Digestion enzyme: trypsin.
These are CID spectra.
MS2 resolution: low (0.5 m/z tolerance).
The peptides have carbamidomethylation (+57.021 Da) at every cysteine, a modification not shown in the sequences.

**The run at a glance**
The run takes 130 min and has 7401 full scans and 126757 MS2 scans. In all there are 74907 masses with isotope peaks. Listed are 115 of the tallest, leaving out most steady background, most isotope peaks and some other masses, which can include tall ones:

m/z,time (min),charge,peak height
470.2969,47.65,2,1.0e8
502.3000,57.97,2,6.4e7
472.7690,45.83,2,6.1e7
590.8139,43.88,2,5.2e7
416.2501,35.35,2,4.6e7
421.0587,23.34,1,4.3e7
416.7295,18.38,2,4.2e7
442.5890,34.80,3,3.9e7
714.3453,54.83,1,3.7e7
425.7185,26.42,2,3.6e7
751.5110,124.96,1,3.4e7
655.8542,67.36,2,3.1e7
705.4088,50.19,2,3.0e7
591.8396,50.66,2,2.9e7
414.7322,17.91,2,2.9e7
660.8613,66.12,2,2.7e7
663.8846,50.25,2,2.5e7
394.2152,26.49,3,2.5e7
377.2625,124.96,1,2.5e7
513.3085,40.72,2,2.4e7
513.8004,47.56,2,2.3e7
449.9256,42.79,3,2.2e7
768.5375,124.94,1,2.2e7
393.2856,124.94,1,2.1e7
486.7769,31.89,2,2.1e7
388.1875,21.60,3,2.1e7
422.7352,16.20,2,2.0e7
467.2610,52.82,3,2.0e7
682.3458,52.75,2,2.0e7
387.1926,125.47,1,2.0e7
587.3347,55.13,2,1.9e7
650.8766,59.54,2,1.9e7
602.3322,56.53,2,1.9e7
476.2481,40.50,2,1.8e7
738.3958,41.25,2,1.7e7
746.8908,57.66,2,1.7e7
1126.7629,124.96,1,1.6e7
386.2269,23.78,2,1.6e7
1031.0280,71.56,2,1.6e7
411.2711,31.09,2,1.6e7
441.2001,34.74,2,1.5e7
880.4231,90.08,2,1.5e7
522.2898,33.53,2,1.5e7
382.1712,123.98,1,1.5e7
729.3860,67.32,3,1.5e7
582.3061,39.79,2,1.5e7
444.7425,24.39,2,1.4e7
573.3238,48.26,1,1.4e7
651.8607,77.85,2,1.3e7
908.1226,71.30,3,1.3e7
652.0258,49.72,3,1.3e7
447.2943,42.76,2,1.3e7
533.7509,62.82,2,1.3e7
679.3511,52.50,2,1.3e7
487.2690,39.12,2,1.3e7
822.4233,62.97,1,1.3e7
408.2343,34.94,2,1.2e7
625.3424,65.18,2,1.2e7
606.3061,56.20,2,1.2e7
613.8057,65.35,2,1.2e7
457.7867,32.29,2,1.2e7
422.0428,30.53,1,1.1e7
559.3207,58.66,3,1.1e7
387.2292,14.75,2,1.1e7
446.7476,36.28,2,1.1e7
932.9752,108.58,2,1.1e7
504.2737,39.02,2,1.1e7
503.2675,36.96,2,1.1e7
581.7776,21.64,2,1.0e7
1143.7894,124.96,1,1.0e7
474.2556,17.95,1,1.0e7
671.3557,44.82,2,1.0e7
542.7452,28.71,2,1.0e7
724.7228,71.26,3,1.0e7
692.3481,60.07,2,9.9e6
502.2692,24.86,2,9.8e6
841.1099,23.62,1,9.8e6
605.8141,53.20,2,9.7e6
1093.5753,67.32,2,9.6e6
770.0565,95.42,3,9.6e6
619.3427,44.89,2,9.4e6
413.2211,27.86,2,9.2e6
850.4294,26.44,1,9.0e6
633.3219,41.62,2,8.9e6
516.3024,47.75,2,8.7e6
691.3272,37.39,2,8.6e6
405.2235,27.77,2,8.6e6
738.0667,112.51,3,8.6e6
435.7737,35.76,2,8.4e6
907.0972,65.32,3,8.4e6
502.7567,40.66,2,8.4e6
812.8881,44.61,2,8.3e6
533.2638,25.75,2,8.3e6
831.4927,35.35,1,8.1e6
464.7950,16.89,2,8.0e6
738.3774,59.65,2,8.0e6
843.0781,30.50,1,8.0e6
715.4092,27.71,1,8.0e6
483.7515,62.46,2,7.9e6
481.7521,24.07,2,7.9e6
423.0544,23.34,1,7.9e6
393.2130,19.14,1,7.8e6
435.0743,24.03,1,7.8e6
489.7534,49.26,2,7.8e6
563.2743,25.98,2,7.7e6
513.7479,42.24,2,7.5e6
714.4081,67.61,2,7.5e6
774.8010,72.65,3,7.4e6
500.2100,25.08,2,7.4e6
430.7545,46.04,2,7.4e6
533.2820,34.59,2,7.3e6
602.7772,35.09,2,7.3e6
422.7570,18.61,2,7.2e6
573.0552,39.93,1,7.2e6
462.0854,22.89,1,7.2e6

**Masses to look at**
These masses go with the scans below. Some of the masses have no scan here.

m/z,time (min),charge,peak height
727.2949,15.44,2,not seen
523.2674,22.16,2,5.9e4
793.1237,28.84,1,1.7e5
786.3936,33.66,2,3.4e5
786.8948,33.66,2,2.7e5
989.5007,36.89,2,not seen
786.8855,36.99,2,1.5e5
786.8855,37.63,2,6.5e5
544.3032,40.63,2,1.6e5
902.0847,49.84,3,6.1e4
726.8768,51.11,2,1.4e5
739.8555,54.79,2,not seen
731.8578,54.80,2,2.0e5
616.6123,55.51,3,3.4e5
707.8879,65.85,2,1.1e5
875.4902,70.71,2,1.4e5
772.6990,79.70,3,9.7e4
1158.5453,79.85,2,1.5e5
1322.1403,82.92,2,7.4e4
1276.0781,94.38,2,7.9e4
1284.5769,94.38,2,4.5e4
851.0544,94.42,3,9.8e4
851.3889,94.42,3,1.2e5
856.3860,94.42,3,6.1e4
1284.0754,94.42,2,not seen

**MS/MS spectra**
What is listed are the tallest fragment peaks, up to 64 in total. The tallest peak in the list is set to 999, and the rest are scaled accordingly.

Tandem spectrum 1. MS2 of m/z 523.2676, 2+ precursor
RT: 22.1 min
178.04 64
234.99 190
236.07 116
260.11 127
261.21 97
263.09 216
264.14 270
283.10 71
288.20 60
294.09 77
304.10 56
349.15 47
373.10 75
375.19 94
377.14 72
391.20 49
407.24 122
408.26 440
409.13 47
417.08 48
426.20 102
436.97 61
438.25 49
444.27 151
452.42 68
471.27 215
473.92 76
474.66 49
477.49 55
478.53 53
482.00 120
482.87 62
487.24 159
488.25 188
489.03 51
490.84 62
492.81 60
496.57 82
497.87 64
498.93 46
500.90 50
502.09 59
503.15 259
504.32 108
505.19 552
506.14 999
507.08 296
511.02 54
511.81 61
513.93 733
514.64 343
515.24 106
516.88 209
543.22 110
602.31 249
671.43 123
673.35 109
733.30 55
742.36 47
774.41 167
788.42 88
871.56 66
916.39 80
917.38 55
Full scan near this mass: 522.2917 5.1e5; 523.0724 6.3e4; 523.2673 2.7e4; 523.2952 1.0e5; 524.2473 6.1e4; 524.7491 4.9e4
Fragment ions: 304.10 is y2+ | 375.19 is y3+ | 503.15 is y4+ | 602.31 is y5+ | 673.35 is y6+ | 774.41 is y7+ | 373.10 is b4+ | 444.27 is b5+ | 543.22 is b6+ | 671.43 is b7+ | 742.36 is b8+ | 426.20 is b5-H2O+ | 513.93 is precursor-H2O++ | 504.32 is y4+ isotope
Candidates:
1. GDVTAVQAER (high)

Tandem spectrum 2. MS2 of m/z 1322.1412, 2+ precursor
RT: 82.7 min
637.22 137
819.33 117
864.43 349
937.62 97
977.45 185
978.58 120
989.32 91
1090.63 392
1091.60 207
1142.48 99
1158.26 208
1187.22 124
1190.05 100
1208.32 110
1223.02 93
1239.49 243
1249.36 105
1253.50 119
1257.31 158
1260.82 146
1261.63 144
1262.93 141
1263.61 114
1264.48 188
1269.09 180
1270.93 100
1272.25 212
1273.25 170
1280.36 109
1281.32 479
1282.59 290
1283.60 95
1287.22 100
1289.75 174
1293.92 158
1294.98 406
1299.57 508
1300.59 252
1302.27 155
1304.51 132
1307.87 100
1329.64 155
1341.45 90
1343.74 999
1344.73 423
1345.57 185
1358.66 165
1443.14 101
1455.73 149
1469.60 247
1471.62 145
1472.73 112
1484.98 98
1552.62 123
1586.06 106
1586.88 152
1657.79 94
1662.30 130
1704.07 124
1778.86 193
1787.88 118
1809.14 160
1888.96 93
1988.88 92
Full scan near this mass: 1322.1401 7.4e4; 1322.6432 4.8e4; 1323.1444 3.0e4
Fragment ions: 637.22 is y5+ | 864.43 is y7+ | 977.45 is y8+ | 1090.63 is y9+ | 1343.74 is y12+ | 1787.88 is y16+ | 1257.31 is y22++ | 1299.57 is b11+ | 1552.62 is b14+ | 1778.86 is b16+ | 1282.59 is b11-NH3+ | 1888.96 is b17-H2O+ | 1988.88 is b18-NH3+ | 978.58 is y8+ isotope | 1091.60 is y9+ isotope | 1283.60 is b11-NH3+ isotope | 1300.59 is b11+ isotope | 1344.73 is y12+ isotope
Candidates:
1. EQVFSTYSDNQPGVLIQVFEGER via the M+1 peak (fairly high)

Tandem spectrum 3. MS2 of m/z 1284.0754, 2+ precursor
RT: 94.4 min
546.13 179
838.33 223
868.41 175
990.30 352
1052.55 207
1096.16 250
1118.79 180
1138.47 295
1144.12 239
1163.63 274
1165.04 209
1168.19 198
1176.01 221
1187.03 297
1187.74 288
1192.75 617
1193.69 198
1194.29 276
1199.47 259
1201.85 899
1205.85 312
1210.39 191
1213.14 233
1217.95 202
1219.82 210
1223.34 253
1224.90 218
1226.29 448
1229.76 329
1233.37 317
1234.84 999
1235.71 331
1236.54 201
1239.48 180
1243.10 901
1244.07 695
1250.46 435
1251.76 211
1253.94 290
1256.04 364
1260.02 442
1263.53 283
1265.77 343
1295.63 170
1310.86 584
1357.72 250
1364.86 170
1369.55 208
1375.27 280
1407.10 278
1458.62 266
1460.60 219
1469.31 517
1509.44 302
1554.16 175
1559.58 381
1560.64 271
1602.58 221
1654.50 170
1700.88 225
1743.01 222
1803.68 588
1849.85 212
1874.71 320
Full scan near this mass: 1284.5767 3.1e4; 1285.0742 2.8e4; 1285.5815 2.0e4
Fragment ions: 868.41 is y7+ | 1096.16 is y9+ | 1458.62 is y12+ | 1559.58 is y13+ | 1803.68 is y15+ | 1874.71 is y16+ | 1226.29 is y21++ | 546.13 is b5+ | 990.30 is b9-H2O+ | 1210.39 is y10+ or b11+ | 1357.72 is y11+ or b12+ | 1560.64 is y13+ isotope
Candidates:
1. DSQNTFAMLTTFNEVDM[Oxidation]TNLMK (low)
2. DSQNTFAMLTTFNEVDMTNLM[Oxidation]K (low)

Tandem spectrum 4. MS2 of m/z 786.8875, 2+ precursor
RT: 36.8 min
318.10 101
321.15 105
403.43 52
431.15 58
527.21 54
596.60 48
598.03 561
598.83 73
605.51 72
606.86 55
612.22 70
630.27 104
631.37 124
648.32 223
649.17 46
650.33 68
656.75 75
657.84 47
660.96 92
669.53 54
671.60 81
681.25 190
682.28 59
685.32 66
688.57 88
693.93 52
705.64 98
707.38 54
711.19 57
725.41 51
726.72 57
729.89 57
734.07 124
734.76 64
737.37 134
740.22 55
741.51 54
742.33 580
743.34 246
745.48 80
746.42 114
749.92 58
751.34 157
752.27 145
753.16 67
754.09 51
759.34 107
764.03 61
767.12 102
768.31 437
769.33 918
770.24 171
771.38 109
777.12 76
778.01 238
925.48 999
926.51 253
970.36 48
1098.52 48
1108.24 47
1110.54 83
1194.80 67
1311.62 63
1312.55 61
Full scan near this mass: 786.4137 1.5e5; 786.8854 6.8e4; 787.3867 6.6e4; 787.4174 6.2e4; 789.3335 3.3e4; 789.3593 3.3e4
Fragment ions: 925.48 is y9+ | 1110.54 is y11+ | 648.32 is b6+ | 745.48 is b7+ | 970.36 is b10+ | 1098.52 is b11+ | 1311.62 is b13+ | 630.27 is b6-H2O+ | 631.37 is b6-NH3+ | 778.01 is precursor-H2O++ | 649.17 is b6+ isotope | 926.51 is y9+ isotope
Candidates:
1. FLSN[Deamidated]GQPGPAQNVDK (high)

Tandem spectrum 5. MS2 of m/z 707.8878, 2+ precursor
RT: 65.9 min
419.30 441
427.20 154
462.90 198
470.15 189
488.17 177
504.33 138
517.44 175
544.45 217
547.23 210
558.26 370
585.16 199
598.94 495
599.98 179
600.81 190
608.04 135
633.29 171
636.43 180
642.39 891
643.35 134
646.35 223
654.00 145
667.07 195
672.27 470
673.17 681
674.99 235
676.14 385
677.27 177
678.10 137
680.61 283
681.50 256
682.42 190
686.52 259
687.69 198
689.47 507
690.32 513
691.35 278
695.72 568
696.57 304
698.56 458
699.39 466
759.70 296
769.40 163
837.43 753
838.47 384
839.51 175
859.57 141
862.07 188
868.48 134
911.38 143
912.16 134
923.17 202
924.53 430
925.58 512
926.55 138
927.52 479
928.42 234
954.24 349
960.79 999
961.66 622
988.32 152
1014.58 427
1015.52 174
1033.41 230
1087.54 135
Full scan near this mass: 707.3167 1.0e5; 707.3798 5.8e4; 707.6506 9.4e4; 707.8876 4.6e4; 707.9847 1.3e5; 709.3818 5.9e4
Fragment ions: 419.30 is y3+ | 547.23 is y5+ | 646.35 is y6+ | 927.52 is y9+ | 1014.58 is y10+ | 488.17 is b5+ | 769.40 is b8+ | 868.48 is b9+ | 925.58 is b10+ | 926.55 is b10+ isotope | 928.42 is y9+ isotope | 1015.52 is y10+ isotope
Candidates:
1. DVSVSPAIVGAFPR (high)

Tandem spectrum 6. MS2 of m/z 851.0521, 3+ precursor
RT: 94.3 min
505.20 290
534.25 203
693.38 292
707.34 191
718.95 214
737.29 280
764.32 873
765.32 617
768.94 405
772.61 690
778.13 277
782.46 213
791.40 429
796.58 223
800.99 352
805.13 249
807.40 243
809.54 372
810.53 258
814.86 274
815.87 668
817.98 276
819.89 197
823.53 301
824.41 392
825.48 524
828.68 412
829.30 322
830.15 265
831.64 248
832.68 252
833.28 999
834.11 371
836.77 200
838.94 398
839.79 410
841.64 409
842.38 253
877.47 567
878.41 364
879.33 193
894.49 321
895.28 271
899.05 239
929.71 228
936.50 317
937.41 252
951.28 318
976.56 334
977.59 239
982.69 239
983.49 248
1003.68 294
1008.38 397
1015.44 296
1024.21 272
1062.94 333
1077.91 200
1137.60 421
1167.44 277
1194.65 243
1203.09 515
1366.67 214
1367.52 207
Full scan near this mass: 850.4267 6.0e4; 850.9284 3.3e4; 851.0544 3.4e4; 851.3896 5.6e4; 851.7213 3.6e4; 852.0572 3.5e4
Fragment ions: 505.20 is y4+ | 737.29 is y6+ | 951.28 is y8+ | 1194.65 is y10+ | 772.61 is y13++ | 828.68 is y14++ | 894.49 is y15++ | 1003.68 is y17++ | 693.38 is b6+ | 764.32 is b7+ | 1008.38 is b9+ | 800.99 is b14++ | 1024.21 is b18++ | 1137.60 is b20++ | 1203.09 is b21++ | 899.05 is b16-H2O++
Candidates:
1. DSQNTFAMLTTFNEVDMTNLMK (fairly high)

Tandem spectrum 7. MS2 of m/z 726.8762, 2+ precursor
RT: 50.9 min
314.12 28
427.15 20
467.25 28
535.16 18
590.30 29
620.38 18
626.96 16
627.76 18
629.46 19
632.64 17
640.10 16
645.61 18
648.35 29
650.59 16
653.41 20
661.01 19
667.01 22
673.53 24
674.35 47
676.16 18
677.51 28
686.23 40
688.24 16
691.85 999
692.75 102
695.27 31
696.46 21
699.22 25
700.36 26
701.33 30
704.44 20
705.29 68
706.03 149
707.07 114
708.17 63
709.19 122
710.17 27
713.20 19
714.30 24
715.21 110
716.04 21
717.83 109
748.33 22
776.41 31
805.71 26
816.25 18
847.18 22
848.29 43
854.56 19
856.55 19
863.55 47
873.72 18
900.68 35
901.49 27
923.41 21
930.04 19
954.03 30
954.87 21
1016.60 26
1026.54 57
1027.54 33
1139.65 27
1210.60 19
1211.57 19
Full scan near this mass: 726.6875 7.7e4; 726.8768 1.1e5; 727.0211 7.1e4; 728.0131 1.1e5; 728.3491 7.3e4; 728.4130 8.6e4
Fragment ions: 648.35 is y6+ | 705.29 is y7+ | 776.41 is y8+ | 863.55 is y9+ | 1026.54 is y10+ | 1139.65 is y11+ | 314.12 is b3+ | 590.30 is b5+ | 748.33 is b7+ | 717.83 is precursor-H2O++ | 1027.54 is y10+ isotope
Candidates:
1. NQALYSAGPFGTVK (fairly high)

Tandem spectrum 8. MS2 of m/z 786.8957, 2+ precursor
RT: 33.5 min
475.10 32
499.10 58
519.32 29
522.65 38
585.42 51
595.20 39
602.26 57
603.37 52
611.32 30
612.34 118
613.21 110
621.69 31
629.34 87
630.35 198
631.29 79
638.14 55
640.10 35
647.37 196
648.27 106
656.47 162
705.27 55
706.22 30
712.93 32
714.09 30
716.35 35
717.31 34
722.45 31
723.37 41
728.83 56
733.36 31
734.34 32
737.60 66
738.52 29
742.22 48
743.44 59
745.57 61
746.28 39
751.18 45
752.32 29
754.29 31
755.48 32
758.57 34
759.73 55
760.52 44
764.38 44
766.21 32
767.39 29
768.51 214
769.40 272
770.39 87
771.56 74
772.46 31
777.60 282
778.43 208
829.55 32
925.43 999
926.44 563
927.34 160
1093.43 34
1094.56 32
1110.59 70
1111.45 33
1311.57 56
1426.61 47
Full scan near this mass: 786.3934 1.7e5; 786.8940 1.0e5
Fragment ions: 925.43 is y9+ | 1110.59 is y11+ | 1311.57 is y13+ | 519.32 is b5+ | 647.37 is b6+ | 585.42 is y5-H2O+ | 629.34 is b6-H2O+ | 630.35 is b6-NH3+ | 656.47 is y13++ or y6-H2O+ | 777.60 is precursor-H2O++ | 631.29 is b6-NH3+ isotope | 648.27 is b6+ isotope | 926.44 is y9+ isotope | 1111.45 is y11+ isotope
Candidates:
1. FLSNGQPGPAQNVDK via the M+1 peak (high)

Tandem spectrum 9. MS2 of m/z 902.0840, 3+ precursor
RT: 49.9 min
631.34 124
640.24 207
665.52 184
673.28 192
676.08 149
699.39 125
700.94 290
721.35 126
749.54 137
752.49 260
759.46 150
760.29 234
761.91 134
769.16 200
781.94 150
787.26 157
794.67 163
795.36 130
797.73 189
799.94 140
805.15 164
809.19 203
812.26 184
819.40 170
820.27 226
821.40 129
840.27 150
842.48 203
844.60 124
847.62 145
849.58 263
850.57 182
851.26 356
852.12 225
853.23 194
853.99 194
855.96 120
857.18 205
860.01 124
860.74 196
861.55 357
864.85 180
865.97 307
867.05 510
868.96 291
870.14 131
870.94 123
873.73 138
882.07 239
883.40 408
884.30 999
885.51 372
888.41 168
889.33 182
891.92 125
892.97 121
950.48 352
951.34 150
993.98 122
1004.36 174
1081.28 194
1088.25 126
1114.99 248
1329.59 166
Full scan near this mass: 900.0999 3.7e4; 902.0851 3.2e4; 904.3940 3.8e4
Fragment ions: 1004.36 is y9+ | 873.73 is y17++ | 950.48 is y19++ | 993.98 is y20++ | 1088.25 is y22++ | 631.34 is b6+ | 1329.59 is b14+ | 665.52 is b14++ | 700.94 is b15++ | 851.26 is b18++ | 1114.99 is b23++
Candidates:
1. LLESSTSSPGADIAAGNEQDDAVAEEK (fairly high)

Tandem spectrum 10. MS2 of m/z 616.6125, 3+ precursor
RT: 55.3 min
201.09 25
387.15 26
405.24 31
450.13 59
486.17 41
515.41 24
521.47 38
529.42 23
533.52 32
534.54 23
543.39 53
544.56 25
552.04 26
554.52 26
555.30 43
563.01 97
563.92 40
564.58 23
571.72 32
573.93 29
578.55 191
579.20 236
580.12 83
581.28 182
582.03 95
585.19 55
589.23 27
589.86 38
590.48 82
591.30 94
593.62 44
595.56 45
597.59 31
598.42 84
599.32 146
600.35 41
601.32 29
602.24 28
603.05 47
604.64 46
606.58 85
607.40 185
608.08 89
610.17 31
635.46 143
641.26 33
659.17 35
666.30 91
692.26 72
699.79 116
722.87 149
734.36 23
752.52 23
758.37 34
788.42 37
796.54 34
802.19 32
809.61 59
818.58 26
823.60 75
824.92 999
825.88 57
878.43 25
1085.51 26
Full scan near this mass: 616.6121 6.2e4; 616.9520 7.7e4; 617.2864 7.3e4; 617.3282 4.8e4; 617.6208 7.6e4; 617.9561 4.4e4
Fragment ions: 450.13 is y3+ | 579.20 is y4+ | 692.26 is y5+ | 878.43 is y7+ | 563.01 is y9++ | 818.58 is y13++ | 1085.51 is b9+ | 543.39 is b9++ | 635.46 is b11++ | 699.79 is b12++ | 578.55 is y14+++ or b10++ | 580.12 is y4+ isotope
Candidates:
1. DPPREEVFDAIEDCR (high)

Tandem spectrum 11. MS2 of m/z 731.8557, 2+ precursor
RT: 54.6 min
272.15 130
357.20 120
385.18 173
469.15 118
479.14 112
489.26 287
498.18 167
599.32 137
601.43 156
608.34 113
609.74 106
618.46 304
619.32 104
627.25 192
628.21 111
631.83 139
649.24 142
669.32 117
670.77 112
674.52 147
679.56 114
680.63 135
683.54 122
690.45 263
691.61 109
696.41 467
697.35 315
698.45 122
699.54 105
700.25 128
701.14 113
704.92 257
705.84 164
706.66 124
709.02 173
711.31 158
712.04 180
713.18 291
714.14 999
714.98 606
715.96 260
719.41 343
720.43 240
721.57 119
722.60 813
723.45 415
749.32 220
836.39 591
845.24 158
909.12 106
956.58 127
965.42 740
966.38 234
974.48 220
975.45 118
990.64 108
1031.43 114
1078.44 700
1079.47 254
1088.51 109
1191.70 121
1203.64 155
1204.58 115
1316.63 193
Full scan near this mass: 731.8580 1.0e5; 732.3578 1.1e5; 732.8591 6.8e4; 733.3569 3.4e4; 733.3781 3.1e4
Fragment ions: 489.26 is y5+ | 618.46 is y6+ | 749.32 is y7+ | 836.39 is y8+ | 965.42 is y9+ | 1078.44 is y10+ | 1191.70 is y11+ | 631.83 is y12++ | 696.41 is y13++ | 272.15 is b3+ | 385.18 is b4+ | 498.18 is b5+ | 627.25 is b6+ | 974.48 is b9+ | 1031.43 is b10+ | 1088.51 is b11+ | 1203.64 is b12+ | 1316.63 is b13+ | 599.32 is a6+ | 357.20 is a4+ or y3-H2O+ | 722.60 is precursor-H2O++ | 619.32 is y6+ isotope | 966.38 is y9+ isotope | 975.45 is b9+ isotope | 1079.47 is y10+ isotope | 1204.58 is b12+ isotope
Candidates:
1. AEAILESMEGGDIK (high)

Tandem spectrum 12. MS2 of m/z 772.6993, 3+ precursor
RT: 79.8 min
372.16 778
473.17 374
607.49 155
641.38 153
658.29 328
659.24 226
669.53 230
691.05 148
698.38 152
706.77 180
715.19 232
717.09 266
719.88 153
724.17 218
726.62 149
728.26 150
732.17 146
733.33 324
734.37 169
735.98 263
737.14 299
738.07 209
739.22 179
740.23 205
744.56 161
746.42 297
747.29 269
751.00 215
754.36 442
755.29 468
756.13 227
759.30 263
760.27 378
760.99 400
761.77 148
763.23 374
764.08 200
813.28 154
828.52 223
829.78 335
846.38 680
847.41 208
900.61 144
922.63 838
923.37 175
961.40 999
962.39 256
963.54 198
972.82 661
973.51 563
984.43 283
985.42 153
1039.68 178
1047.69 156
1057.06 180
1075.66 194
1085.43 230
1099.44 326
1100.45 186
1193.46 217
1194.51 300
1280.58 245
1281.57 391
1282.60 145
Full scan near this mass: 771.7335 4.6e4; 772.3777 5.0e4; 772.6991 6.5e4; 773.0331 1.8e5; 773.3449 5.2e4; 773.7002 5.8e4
Fragment ions: 372.16 is y4+ | 473.17 is y5+ | 658.29 is y7+ | 733.33 is b6+ | 846.38 is b7+ | 961.40 is b8+ | 717.09 is b13++ | 829.78 is b15++ | 922.63 is b17++ | 972.82 is b18++ | 1057.06 is b20++ | 1085.43 is b21++ | 754.36 is y8-NH3+ | 734.37 is b6+ isotope | 847.41 is b7+ isotope | 962.39 is b8+ isotope
Candidates:
1. VCCLSIIDPGDSDIINATPAGQ (fairly high)

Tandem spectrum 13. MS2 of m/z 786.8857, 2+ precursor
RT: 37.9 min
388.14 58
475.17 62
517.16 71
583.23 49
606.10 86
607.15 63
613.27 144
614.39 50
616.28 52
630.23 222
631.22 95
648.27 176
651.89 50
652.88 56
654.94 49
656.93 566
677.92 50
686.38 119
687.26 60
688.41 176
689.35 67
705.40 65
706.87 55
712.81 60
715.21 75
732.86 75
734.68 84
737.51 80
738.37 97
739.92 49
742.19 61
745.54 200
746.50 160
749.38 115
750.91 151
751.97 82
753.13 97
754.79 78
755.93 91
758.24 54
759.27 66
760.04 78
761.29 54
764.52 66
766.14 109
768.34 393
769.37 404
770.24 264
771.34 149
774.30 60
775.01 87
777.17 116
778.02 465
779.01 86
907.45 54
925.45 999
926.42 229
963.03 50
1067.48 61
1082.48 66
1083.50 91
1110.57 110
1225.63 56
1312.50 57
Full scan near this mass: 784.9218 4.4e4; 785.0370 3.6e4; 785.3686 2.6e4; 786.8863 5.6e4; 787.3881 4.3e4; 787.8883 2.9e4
The same precursor as scan 4. The peaks in common include that scan's b6+, y9+ and y11+.
Fragment ions: 475.17 is y4+ | 771.34 is y7+ | 925.45 is y9+ | 1110.57 is y11+ | 1225.63 is y12+ | 613.27 is y12++ | 1312.50 is y13+ | 656.93 is y13++ | 648.27 is b6+ | 907.45 is y9-H2O+ | 630.23 is b6-H2O+ | 778.02 is precursor-H2O++ | 926.42 is y9+ isotope
Candidates:
1. FLSN[Deamidated]GQPGPAQNVDK (high)

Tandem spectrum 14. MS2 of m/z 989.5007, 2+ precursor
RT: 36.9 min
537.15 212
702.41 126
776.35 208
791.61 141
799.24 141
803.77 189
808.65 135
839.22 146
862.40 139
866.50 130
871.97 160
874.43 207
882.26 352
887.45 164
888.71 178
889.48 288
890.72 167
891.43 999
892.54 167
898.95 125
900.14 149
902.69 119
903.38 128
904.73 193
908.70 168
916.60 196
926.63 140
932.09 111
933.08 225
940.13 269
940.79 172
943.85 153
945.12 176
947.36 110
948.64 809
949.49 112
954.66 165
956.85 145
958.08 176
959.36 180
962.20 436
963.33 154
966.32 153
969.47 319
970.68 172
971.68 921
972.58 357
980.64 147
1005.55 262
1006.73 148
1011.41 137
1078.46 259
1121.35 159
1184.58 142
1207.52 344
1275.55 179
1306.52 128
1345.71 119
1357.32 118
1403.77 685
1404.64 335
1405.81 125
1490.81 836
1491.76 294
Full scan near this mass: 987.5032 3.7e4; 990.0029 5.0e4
Fragment ions: 776.35 is y7+ | 1078.46 is y10+ | 1207.52 is y11+ | 1306.52 is y12+ | 1403.77 is y13+ | 702.41 is y13++ | 1490.81 is y14+ | 889.48 is y17++ | 933.08 is y18++ | 887.45 is y8-NH3+ | 969.47 is b10-H2O+ | 1184.58 is b12-H2O+ | 1275.55 is a13+ | 980.64 is precursor-H2O++ | 1491.76 is y14+ isotope
Candidates:
1. ISSTVSPVESSQTTAEVQK (high)

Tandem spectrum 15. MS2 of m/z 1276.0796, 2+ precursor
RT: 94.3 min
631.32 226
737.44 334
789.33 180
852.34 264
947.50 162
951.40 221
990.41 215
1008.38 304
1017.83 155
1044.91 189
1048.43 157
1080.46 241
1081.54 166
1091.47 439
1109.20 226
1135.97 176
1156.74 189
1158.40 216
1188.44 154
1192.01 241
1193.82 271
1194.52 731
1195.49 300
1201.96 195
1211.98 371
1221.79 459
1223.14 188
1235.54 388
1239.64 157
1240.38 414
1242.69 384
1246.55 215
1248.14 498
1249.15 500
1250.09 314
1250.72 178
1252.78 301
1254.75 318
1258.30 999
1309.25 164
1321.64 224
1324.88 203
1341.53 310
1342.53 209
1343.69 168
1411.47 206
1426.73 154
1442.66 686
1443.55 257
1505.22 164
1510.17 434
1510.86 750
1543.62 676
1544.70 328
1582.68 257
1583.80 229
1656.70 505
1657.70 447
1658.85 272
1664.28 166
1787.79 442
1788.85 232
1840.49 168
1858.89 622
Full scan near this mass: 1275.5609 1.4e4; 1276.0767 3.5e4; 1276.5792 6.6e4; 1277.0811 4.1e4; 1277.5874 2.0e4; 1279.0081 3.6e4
The same neutral mass as scan 6, at another charge and at about the same time. Recurring here: that scan's b9+, y6+, y8+ and y10+.
Fragment ions: 737.44 is y6+ | 852.34 is y7+ | 951.40 is y8+ | 1080.46 is y9+ | 1194.52 is y10+ | 1341.53 is y11+ | 1442.66 is y12+ | 1543.62 is y13+ | 1656.70 is y14+ | 1787.79 is y15+ | 1858.89 is y16+ | 1008.38 is b9+ | 1044.91 is y18-H2O++ | 990.41 is b9-H2O+ | 1091.47 is b10-H2O+ | 1582.68 is b14-H2O+ | 1081.54 is y9+ isotope | 1195.49 is y10+ isotope | 1342.53 is y11+ isotope | 1443.55 is y12+ isotope | 1544.70 is y13+ isotope | 1583.80 is b14-H2O+ isotope | 1657.70 is y14+ isotope | 1788.85 is y15+ isotope
Candidates:
1. DSQNTFAMLTTFNEVDMTNLMK (high)

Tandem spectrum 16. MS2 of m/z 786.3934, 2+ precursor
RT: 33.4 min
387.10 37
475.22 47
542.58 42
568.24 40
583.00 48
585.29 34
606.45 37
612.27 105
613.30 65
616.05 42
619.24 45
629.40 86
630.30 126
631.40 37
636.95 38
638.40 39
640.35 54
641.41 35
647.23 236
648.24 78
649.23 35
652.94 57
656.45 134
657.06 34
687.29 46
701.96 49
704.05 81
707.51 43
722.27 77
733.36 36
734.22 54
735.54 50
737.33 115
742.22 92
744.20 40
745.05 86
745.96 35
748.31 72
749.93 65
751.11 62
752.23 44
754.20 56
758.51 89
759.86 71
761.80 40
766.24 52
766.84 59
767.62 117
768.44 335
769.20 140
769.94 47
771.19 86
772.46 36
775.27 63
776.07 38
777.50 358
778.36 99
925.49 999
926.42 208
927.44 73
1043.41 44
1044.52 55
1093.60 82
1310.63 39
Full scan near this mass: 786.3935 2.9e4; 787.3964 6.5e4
Against scan 13, the neutral mass is about 0.98 Da lighter. The peaks in common include that scan's y4+, y7+, y9+ and y13++.
Fragment ions: 475.22 is y4+ | 771.19 is y7+ | 925.49 is y9+ | 656.45 is y13++ | 647.23 is b6+ | 744.20 is b7+ | 1310.63 is b13+ | 585.29 is y5-H2O+ | 1093.60 is y11-NH3+ | 704.05 is y14-H2O++ | 629.40 is b6-H2O+ | 630.30 is b6-NH3+ | 619.24 is a6+ | 777.50 is precursor-H2O++ | 631.40 is b6-NH3+ isotope | 648.24 is b6+ isotope | 926.42 is y9+ isotope
Candidates:
1. FLSNGQPGPAQNVDK (high)

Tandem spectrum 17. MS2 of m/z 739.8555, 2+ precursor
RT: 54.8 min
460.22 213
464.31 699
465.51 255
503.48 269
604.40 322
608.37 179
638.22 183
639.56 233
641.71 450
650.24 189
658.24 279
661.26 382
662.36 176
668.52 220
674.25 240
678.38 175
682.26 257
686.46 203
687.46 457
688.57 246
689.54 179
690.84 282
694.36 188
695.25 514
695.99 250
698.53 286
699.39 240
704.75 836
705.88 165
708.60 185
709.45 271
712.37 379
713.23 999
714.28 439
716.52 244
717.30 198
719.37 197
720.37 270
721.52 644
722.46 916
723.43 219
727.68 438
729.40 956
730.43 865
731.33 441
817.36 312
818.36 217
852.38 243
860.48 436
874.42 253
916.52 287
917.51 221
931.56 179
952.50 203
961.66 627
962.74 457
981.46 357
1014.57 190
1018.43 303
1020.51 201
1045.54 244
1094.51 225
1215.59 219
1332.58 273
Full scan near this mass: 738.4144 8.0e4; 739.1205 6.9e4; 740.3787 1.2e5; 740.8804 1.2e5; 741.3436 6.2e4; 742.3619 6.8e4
Against scan 11, the neutral mass is about 16.00 Da heavier. Shifted by that mass, divided by the ion's charge: scan 11's b13+ to 1332.58, y8+ to 852.38, y9+ to 981.46, y10+ to 1094.51, y13++ to 704.75.
Fragment ions: 852.38 is y8+ | 981.46 is y9+ | 1094.51 is y10+ | 604.40 is y11++ | 704.75 is y13++ | 1332.58 is b13+
Candidates:
1. AEAILESM[Oxidation]EGGDIK (high)

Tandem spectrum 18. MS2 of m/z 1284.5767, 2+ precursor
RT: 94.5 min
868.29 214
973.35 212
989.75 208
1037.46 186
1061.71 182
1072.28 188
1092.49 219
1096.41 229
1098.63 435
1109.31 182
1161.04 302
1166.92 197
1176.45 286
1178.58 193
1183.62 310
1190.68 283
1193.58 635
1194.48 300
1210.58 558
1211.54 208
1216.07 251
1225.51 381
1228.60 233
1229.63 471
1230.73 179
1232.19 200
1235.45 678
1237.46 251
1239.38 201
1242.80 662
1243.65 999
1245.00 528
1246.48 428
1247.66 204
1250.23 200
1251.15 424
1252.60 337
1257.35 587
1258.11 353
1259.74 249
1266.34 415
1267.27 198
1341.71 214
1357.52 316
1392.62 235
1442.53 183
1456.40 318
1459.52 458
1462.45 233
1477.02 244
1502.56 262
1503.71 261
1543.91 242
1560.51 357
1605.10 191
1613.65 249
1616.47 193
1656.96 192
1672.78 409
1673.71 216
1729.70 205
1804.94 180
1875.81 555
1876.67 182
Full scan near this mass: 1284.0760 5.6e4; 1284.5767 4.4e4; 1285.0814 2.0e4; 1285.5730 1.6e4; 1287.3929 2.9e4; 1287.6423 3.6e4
Against scan 15, this peptide measures about 16.99 Da heavier. Moved by the same mass: that scan's y12+ to 1459.52, y13+ to 1560.51, y14+ to 1673.71, y16+ to 1875.81.
Fragment ions: 868.29 is y7+ | 1096.41 is y9+ | 1459.52 is y12+ | 1560.51 is y13+ | 1673.71 is y14+ | 1875.81 is y16+ | 1183.62 is y20++ | 1109.31 is b10+ | 1210.58 is b11+ | 1357.52 is b12+ | 1442.53 is y12-NH3+ | 1092.49 is b10-NH3+ | 1876.67 is y16+ isotope
Candidates:
1. DSQNTFAMLTTFN[Deamidated]EVDMTNLM[Oxidation]K (medium)

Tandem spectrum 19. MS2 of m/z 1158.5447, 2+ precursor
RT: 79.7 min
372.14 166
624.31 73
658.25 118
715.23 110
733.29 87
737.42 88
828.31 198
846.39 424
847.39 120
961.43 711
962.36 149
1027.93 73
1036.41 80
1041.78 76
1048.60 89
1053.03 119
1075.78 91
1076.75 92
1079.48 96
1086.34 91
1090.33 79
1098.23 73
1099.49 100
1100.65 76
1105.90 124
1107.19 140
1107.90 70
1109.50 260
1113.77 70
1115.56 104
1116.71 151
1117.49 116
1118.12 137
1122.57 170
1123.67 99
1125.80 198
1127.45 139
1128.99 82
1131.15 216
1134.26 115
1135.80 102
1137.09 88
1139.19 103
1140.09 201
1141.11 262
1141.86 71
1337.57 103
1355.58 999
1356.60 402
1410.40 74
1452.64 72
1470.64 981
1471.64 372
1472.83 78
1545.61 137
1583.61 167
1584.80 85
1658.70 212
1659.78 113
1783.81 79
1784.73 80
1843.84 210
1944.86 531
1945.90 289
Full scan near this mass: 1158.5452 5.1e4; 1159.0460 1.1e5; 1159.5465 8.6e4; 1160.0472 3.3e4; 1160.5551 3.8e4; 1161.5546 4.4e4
The same neutral mass as scan 12, in a different charge state and at about the same time. The peaks in common include scan 12's b6+, b7+, b8+, y4+ and y7+.
Fragment ions: 372.14 is y4+ | 658.25 is y7+ | 1355.58 is y14+ | 1470.64 is y15+ | 1583.61 is y16+ | 1783.81 is y18+ | 733.29 is b6+ | 846.39 is b7+ | 961.43 is b8+ | 1115.56 is b10+ | 1545.61 is b14+ | 1658.70 is b15+ | 1843.84 is b17+ | 1944.86 is b18+ | 1337.57 is y14-H2O+ | 1452.64 is y15-H2O+ | 715.23 is b6-H2O+ | 828.31 is b7-H2O+ | 847.39 is b7+ isotope | 962.36 is b8+ isotope | 1356.60 is y14+ isotope | 1471.64 is y15+ isotope | 1584.80 is y16+ isotope | 1659.78 is b15+ isotope | 1784.73 is y18+ isotope | 1945.90 is b18+ isotope
Candidates:
1. VCCLSIIDPGDSDIINATPAGQ (fairly high)

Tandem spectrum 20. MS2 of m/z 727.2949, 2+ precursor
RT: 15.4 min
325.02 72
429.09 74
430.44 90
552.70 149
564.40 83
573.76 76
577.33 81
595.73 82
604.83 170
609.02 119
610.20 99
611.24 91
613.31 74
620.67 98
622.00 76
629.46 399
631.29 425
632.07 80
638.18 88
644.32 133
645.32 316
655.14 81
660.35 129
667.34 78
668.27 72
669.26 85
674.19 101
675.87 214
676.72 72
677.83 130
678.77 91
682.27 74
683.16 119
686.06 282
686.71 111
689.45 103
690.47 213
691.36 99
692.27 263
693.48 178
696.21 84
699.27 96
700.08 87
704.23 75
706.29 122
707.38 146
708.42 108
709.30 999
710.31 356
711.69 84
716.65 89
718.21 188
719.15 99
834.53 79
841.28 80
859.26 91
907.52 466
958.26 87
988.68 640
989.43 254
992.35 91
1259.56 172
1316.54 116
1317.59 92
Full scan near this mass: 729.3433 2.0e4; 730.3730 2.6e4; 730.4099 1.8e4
Fragment ions: 577.33 is y5+ | 841.28 is y7+ | 1259.56 is y11+ | 1316.54 is y12+ | 613.31 is b6+ | 992.35 is b9+ | 696.21 is b7-H2O+ | 859.26 is b8-H2O+ | 718.21 is precursor-H2O++ | 1317.59 is y12+ isotope
Candidates:
1. HGSDSETYDTEGR (fairly high)

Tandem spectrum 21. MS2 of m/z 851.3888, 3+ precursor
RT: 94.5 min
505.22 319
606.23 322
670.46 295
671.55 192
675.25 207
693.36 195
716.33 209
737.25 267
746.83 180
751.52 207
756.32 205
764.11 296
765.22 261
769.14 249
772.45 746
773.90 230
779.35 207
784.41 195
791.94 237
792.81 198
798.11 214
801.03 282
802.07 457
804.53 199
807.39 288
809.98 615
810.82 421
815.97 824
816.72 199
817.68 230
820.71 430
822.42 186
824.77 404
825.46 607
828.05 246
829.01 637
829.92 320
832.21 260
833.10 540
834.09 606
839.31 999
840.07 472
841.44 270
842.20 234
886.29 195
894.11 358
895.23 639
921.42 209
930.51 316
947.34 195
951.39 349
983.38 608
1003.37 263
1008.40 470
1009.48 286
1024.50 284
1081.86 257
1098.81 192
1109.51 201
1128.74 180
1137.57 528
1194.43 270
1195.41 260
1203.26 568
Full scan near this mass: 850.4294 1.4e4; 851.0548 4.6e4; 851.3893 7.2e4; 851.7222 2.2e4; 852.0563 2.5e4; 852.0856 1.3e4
Fragment ions: 505.22 is y4+ | 606.23 is y5+ | 737.25 is y6+ | 951.39 is y8+ | 1194.43 is y10+ | 772.45 is y13++ | 829.01 is y14++ | 1003.37 is y17++ | 895.23 is b8+ | 1008.40 is b9+ | 1109.51 is b10+ | 801.03 is b14++ | 1137.57 is b20++ | 1203.26 is b21++ | 791.94 is b14-H2O++ | 841.44 is b15-H2O++ | 1009.48 is b9+ isotope
Candidates:
1. DSQNTFAMLTTFNEVDMTNLMK via the M+1 peak (high)

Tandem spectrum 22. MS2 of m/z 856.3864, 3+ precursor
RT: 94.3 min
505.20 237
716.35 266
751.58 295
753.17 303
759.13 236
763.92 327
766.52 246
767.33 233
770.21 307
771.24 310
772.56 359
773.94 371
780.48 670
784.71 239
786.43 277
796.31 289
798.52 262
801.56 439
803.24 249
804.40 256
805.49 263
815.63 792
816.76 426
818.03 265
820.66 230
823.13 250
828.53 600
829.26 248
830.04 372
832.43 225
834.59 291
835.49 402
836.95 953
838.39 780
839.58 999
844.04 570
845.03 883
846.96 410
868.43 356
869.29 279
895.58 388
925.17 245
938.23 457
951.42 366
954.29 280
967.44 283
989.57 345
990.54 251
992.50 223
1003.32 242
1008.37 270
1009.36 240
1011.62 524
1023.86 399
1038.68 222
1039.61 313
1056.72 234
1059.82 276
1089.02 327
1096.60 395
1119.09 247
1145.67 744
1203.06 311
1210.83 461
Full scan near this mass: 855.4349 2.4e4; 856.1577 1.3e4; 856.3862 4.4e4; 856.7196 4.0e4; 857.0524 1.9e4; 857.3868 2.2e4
Relative to scan 15, this peptide measures about 15.99 Da heavier. Moved by the same mass: scan 15's y7+ to 868.43, y8+ to 967.44, y9+ to 1096.60, y10+ to 1210.83.
Fragment ions: 868.43 is y7+ | 967.44 is y8+ | 1096.60 is y9+ | 1210.83 is y10+ | 780.48 is y13++ | 836.95 is y14++ | 938.23 is y16++ | 1011.62 is y17++ | 1119.09 is y19++ | 895.58 is b8+ | 1089.02 is b19++ | 1145.67 is b20++
Candidates:
1. DSQNTFAMLTTFNEVDM[Oxidation]TNLMK (fairly high)
2. DSQNTFAMLTTFNEVDMTNLM[Oxidation]K (very low)

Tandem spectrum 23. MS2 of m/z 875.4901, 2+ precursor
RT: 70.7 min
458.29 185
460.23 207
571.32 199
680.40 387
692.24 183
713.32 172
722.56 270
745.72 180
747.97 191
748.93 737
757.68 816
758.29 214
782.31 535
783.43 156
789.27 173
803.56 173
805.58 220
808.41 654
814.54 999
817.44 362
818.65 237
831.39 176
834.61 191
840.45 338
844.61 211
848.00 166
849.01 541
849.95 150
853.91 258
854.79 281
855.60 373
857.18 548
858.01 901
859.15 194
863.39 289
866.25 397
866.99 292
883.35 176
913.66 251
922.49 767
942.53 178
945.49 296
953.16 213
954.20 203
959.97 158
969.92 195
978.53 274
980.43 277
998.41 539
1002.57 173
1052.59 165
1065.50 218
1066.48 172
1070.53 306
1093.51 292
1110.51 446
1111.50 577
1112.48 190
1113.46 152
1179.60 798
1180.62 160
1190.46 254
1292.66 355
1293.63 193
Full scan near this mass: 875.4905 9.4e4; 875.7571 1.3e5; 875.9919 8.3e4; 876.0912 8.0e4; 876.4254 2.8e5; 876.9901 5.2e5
Fragment ions: 460.23 is y4+ | 680.40 is y6+ | 808.41 is y7+ | 978.53 is y9+ | 1065.50 is y10+ | 1179.60 is y11+ | 1292.66 is y12+ | 803.56 is y15++ | 458.29 is b5+ | 571.32 is b6+ | 942.53 is b10+ | 1070.53 is b11+ | 1052.59 is b11-H2O+ | 1110.51 is b12-NH3+ | 866.25 is precursor-H2O++ | 1066.48 is y10+ isotope | 1180.62 is y11+ isotope | 1293.63 is y12+ isotope
Candidates:
1. SGSLLINSGIQGYSLLK (high)

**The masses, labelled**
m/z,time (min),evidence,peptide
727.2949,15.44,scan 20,HGSDSETYDTEGR
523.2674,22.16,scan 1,GDVTAVQAER
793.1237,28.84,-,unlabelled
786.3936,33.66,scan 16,FLSNGQPGPAQNVDK
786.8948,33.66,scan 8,FLSNGQPGPAQNVDK via the M+1 peak
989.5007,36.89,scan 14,ISSTVSPVESSQTTAEVQK
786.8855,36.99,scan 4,FLSN[Deamidated]GQPGPAQNVDK
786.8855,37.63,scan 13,FLSN[Deamidated]GQPGPAQNVDK
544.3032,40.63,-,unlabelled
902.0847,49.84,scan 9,LLESSTSSPGADIAAGNEQDDAVAEEK
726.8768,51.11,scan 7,NQALYSAGPFGTVK
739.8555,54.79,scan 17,AEAILESM[Oxidation]EGGDIK
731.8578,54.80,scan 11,AEAILESMEGGDIK
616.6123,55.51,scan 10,DPPREEVFDAIEDCR
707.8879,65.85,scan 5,DVSVSPAIVGAFPR
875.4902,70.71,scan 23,SGSLLINSGIQGYSLLK
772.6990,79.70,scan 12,VCCLSIIDPGDSDIINATPAGQ
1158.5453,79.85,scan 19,VCCLSIIDPGDSDIINATPAGQ
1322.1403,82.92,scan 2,EQVFSTYSDNQPGVLIQVFEGER via the M+1 peak
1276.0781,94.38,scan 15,DSQNTFAMLTTFNEVDMTNLMK
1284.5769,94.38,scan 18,DSQNTFAMLTTFN[Deamidated]EVDMTNLM[Oxidation]K (uncertain)
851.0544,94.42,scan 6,DSQNTFAMLTTFNEVDMTNLMK
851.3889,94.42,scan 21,DSQNTFAMLTTFNEVDMTNLMK via the M+1 peak
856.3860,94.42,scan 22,DSQNTFAMLTTFNEVDM[Oxidation]TNLMK (site uncertain)
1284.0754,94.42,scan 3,DSQNTFAMLTTFNEVDM[Oxidation]TNLMK (site uncertain)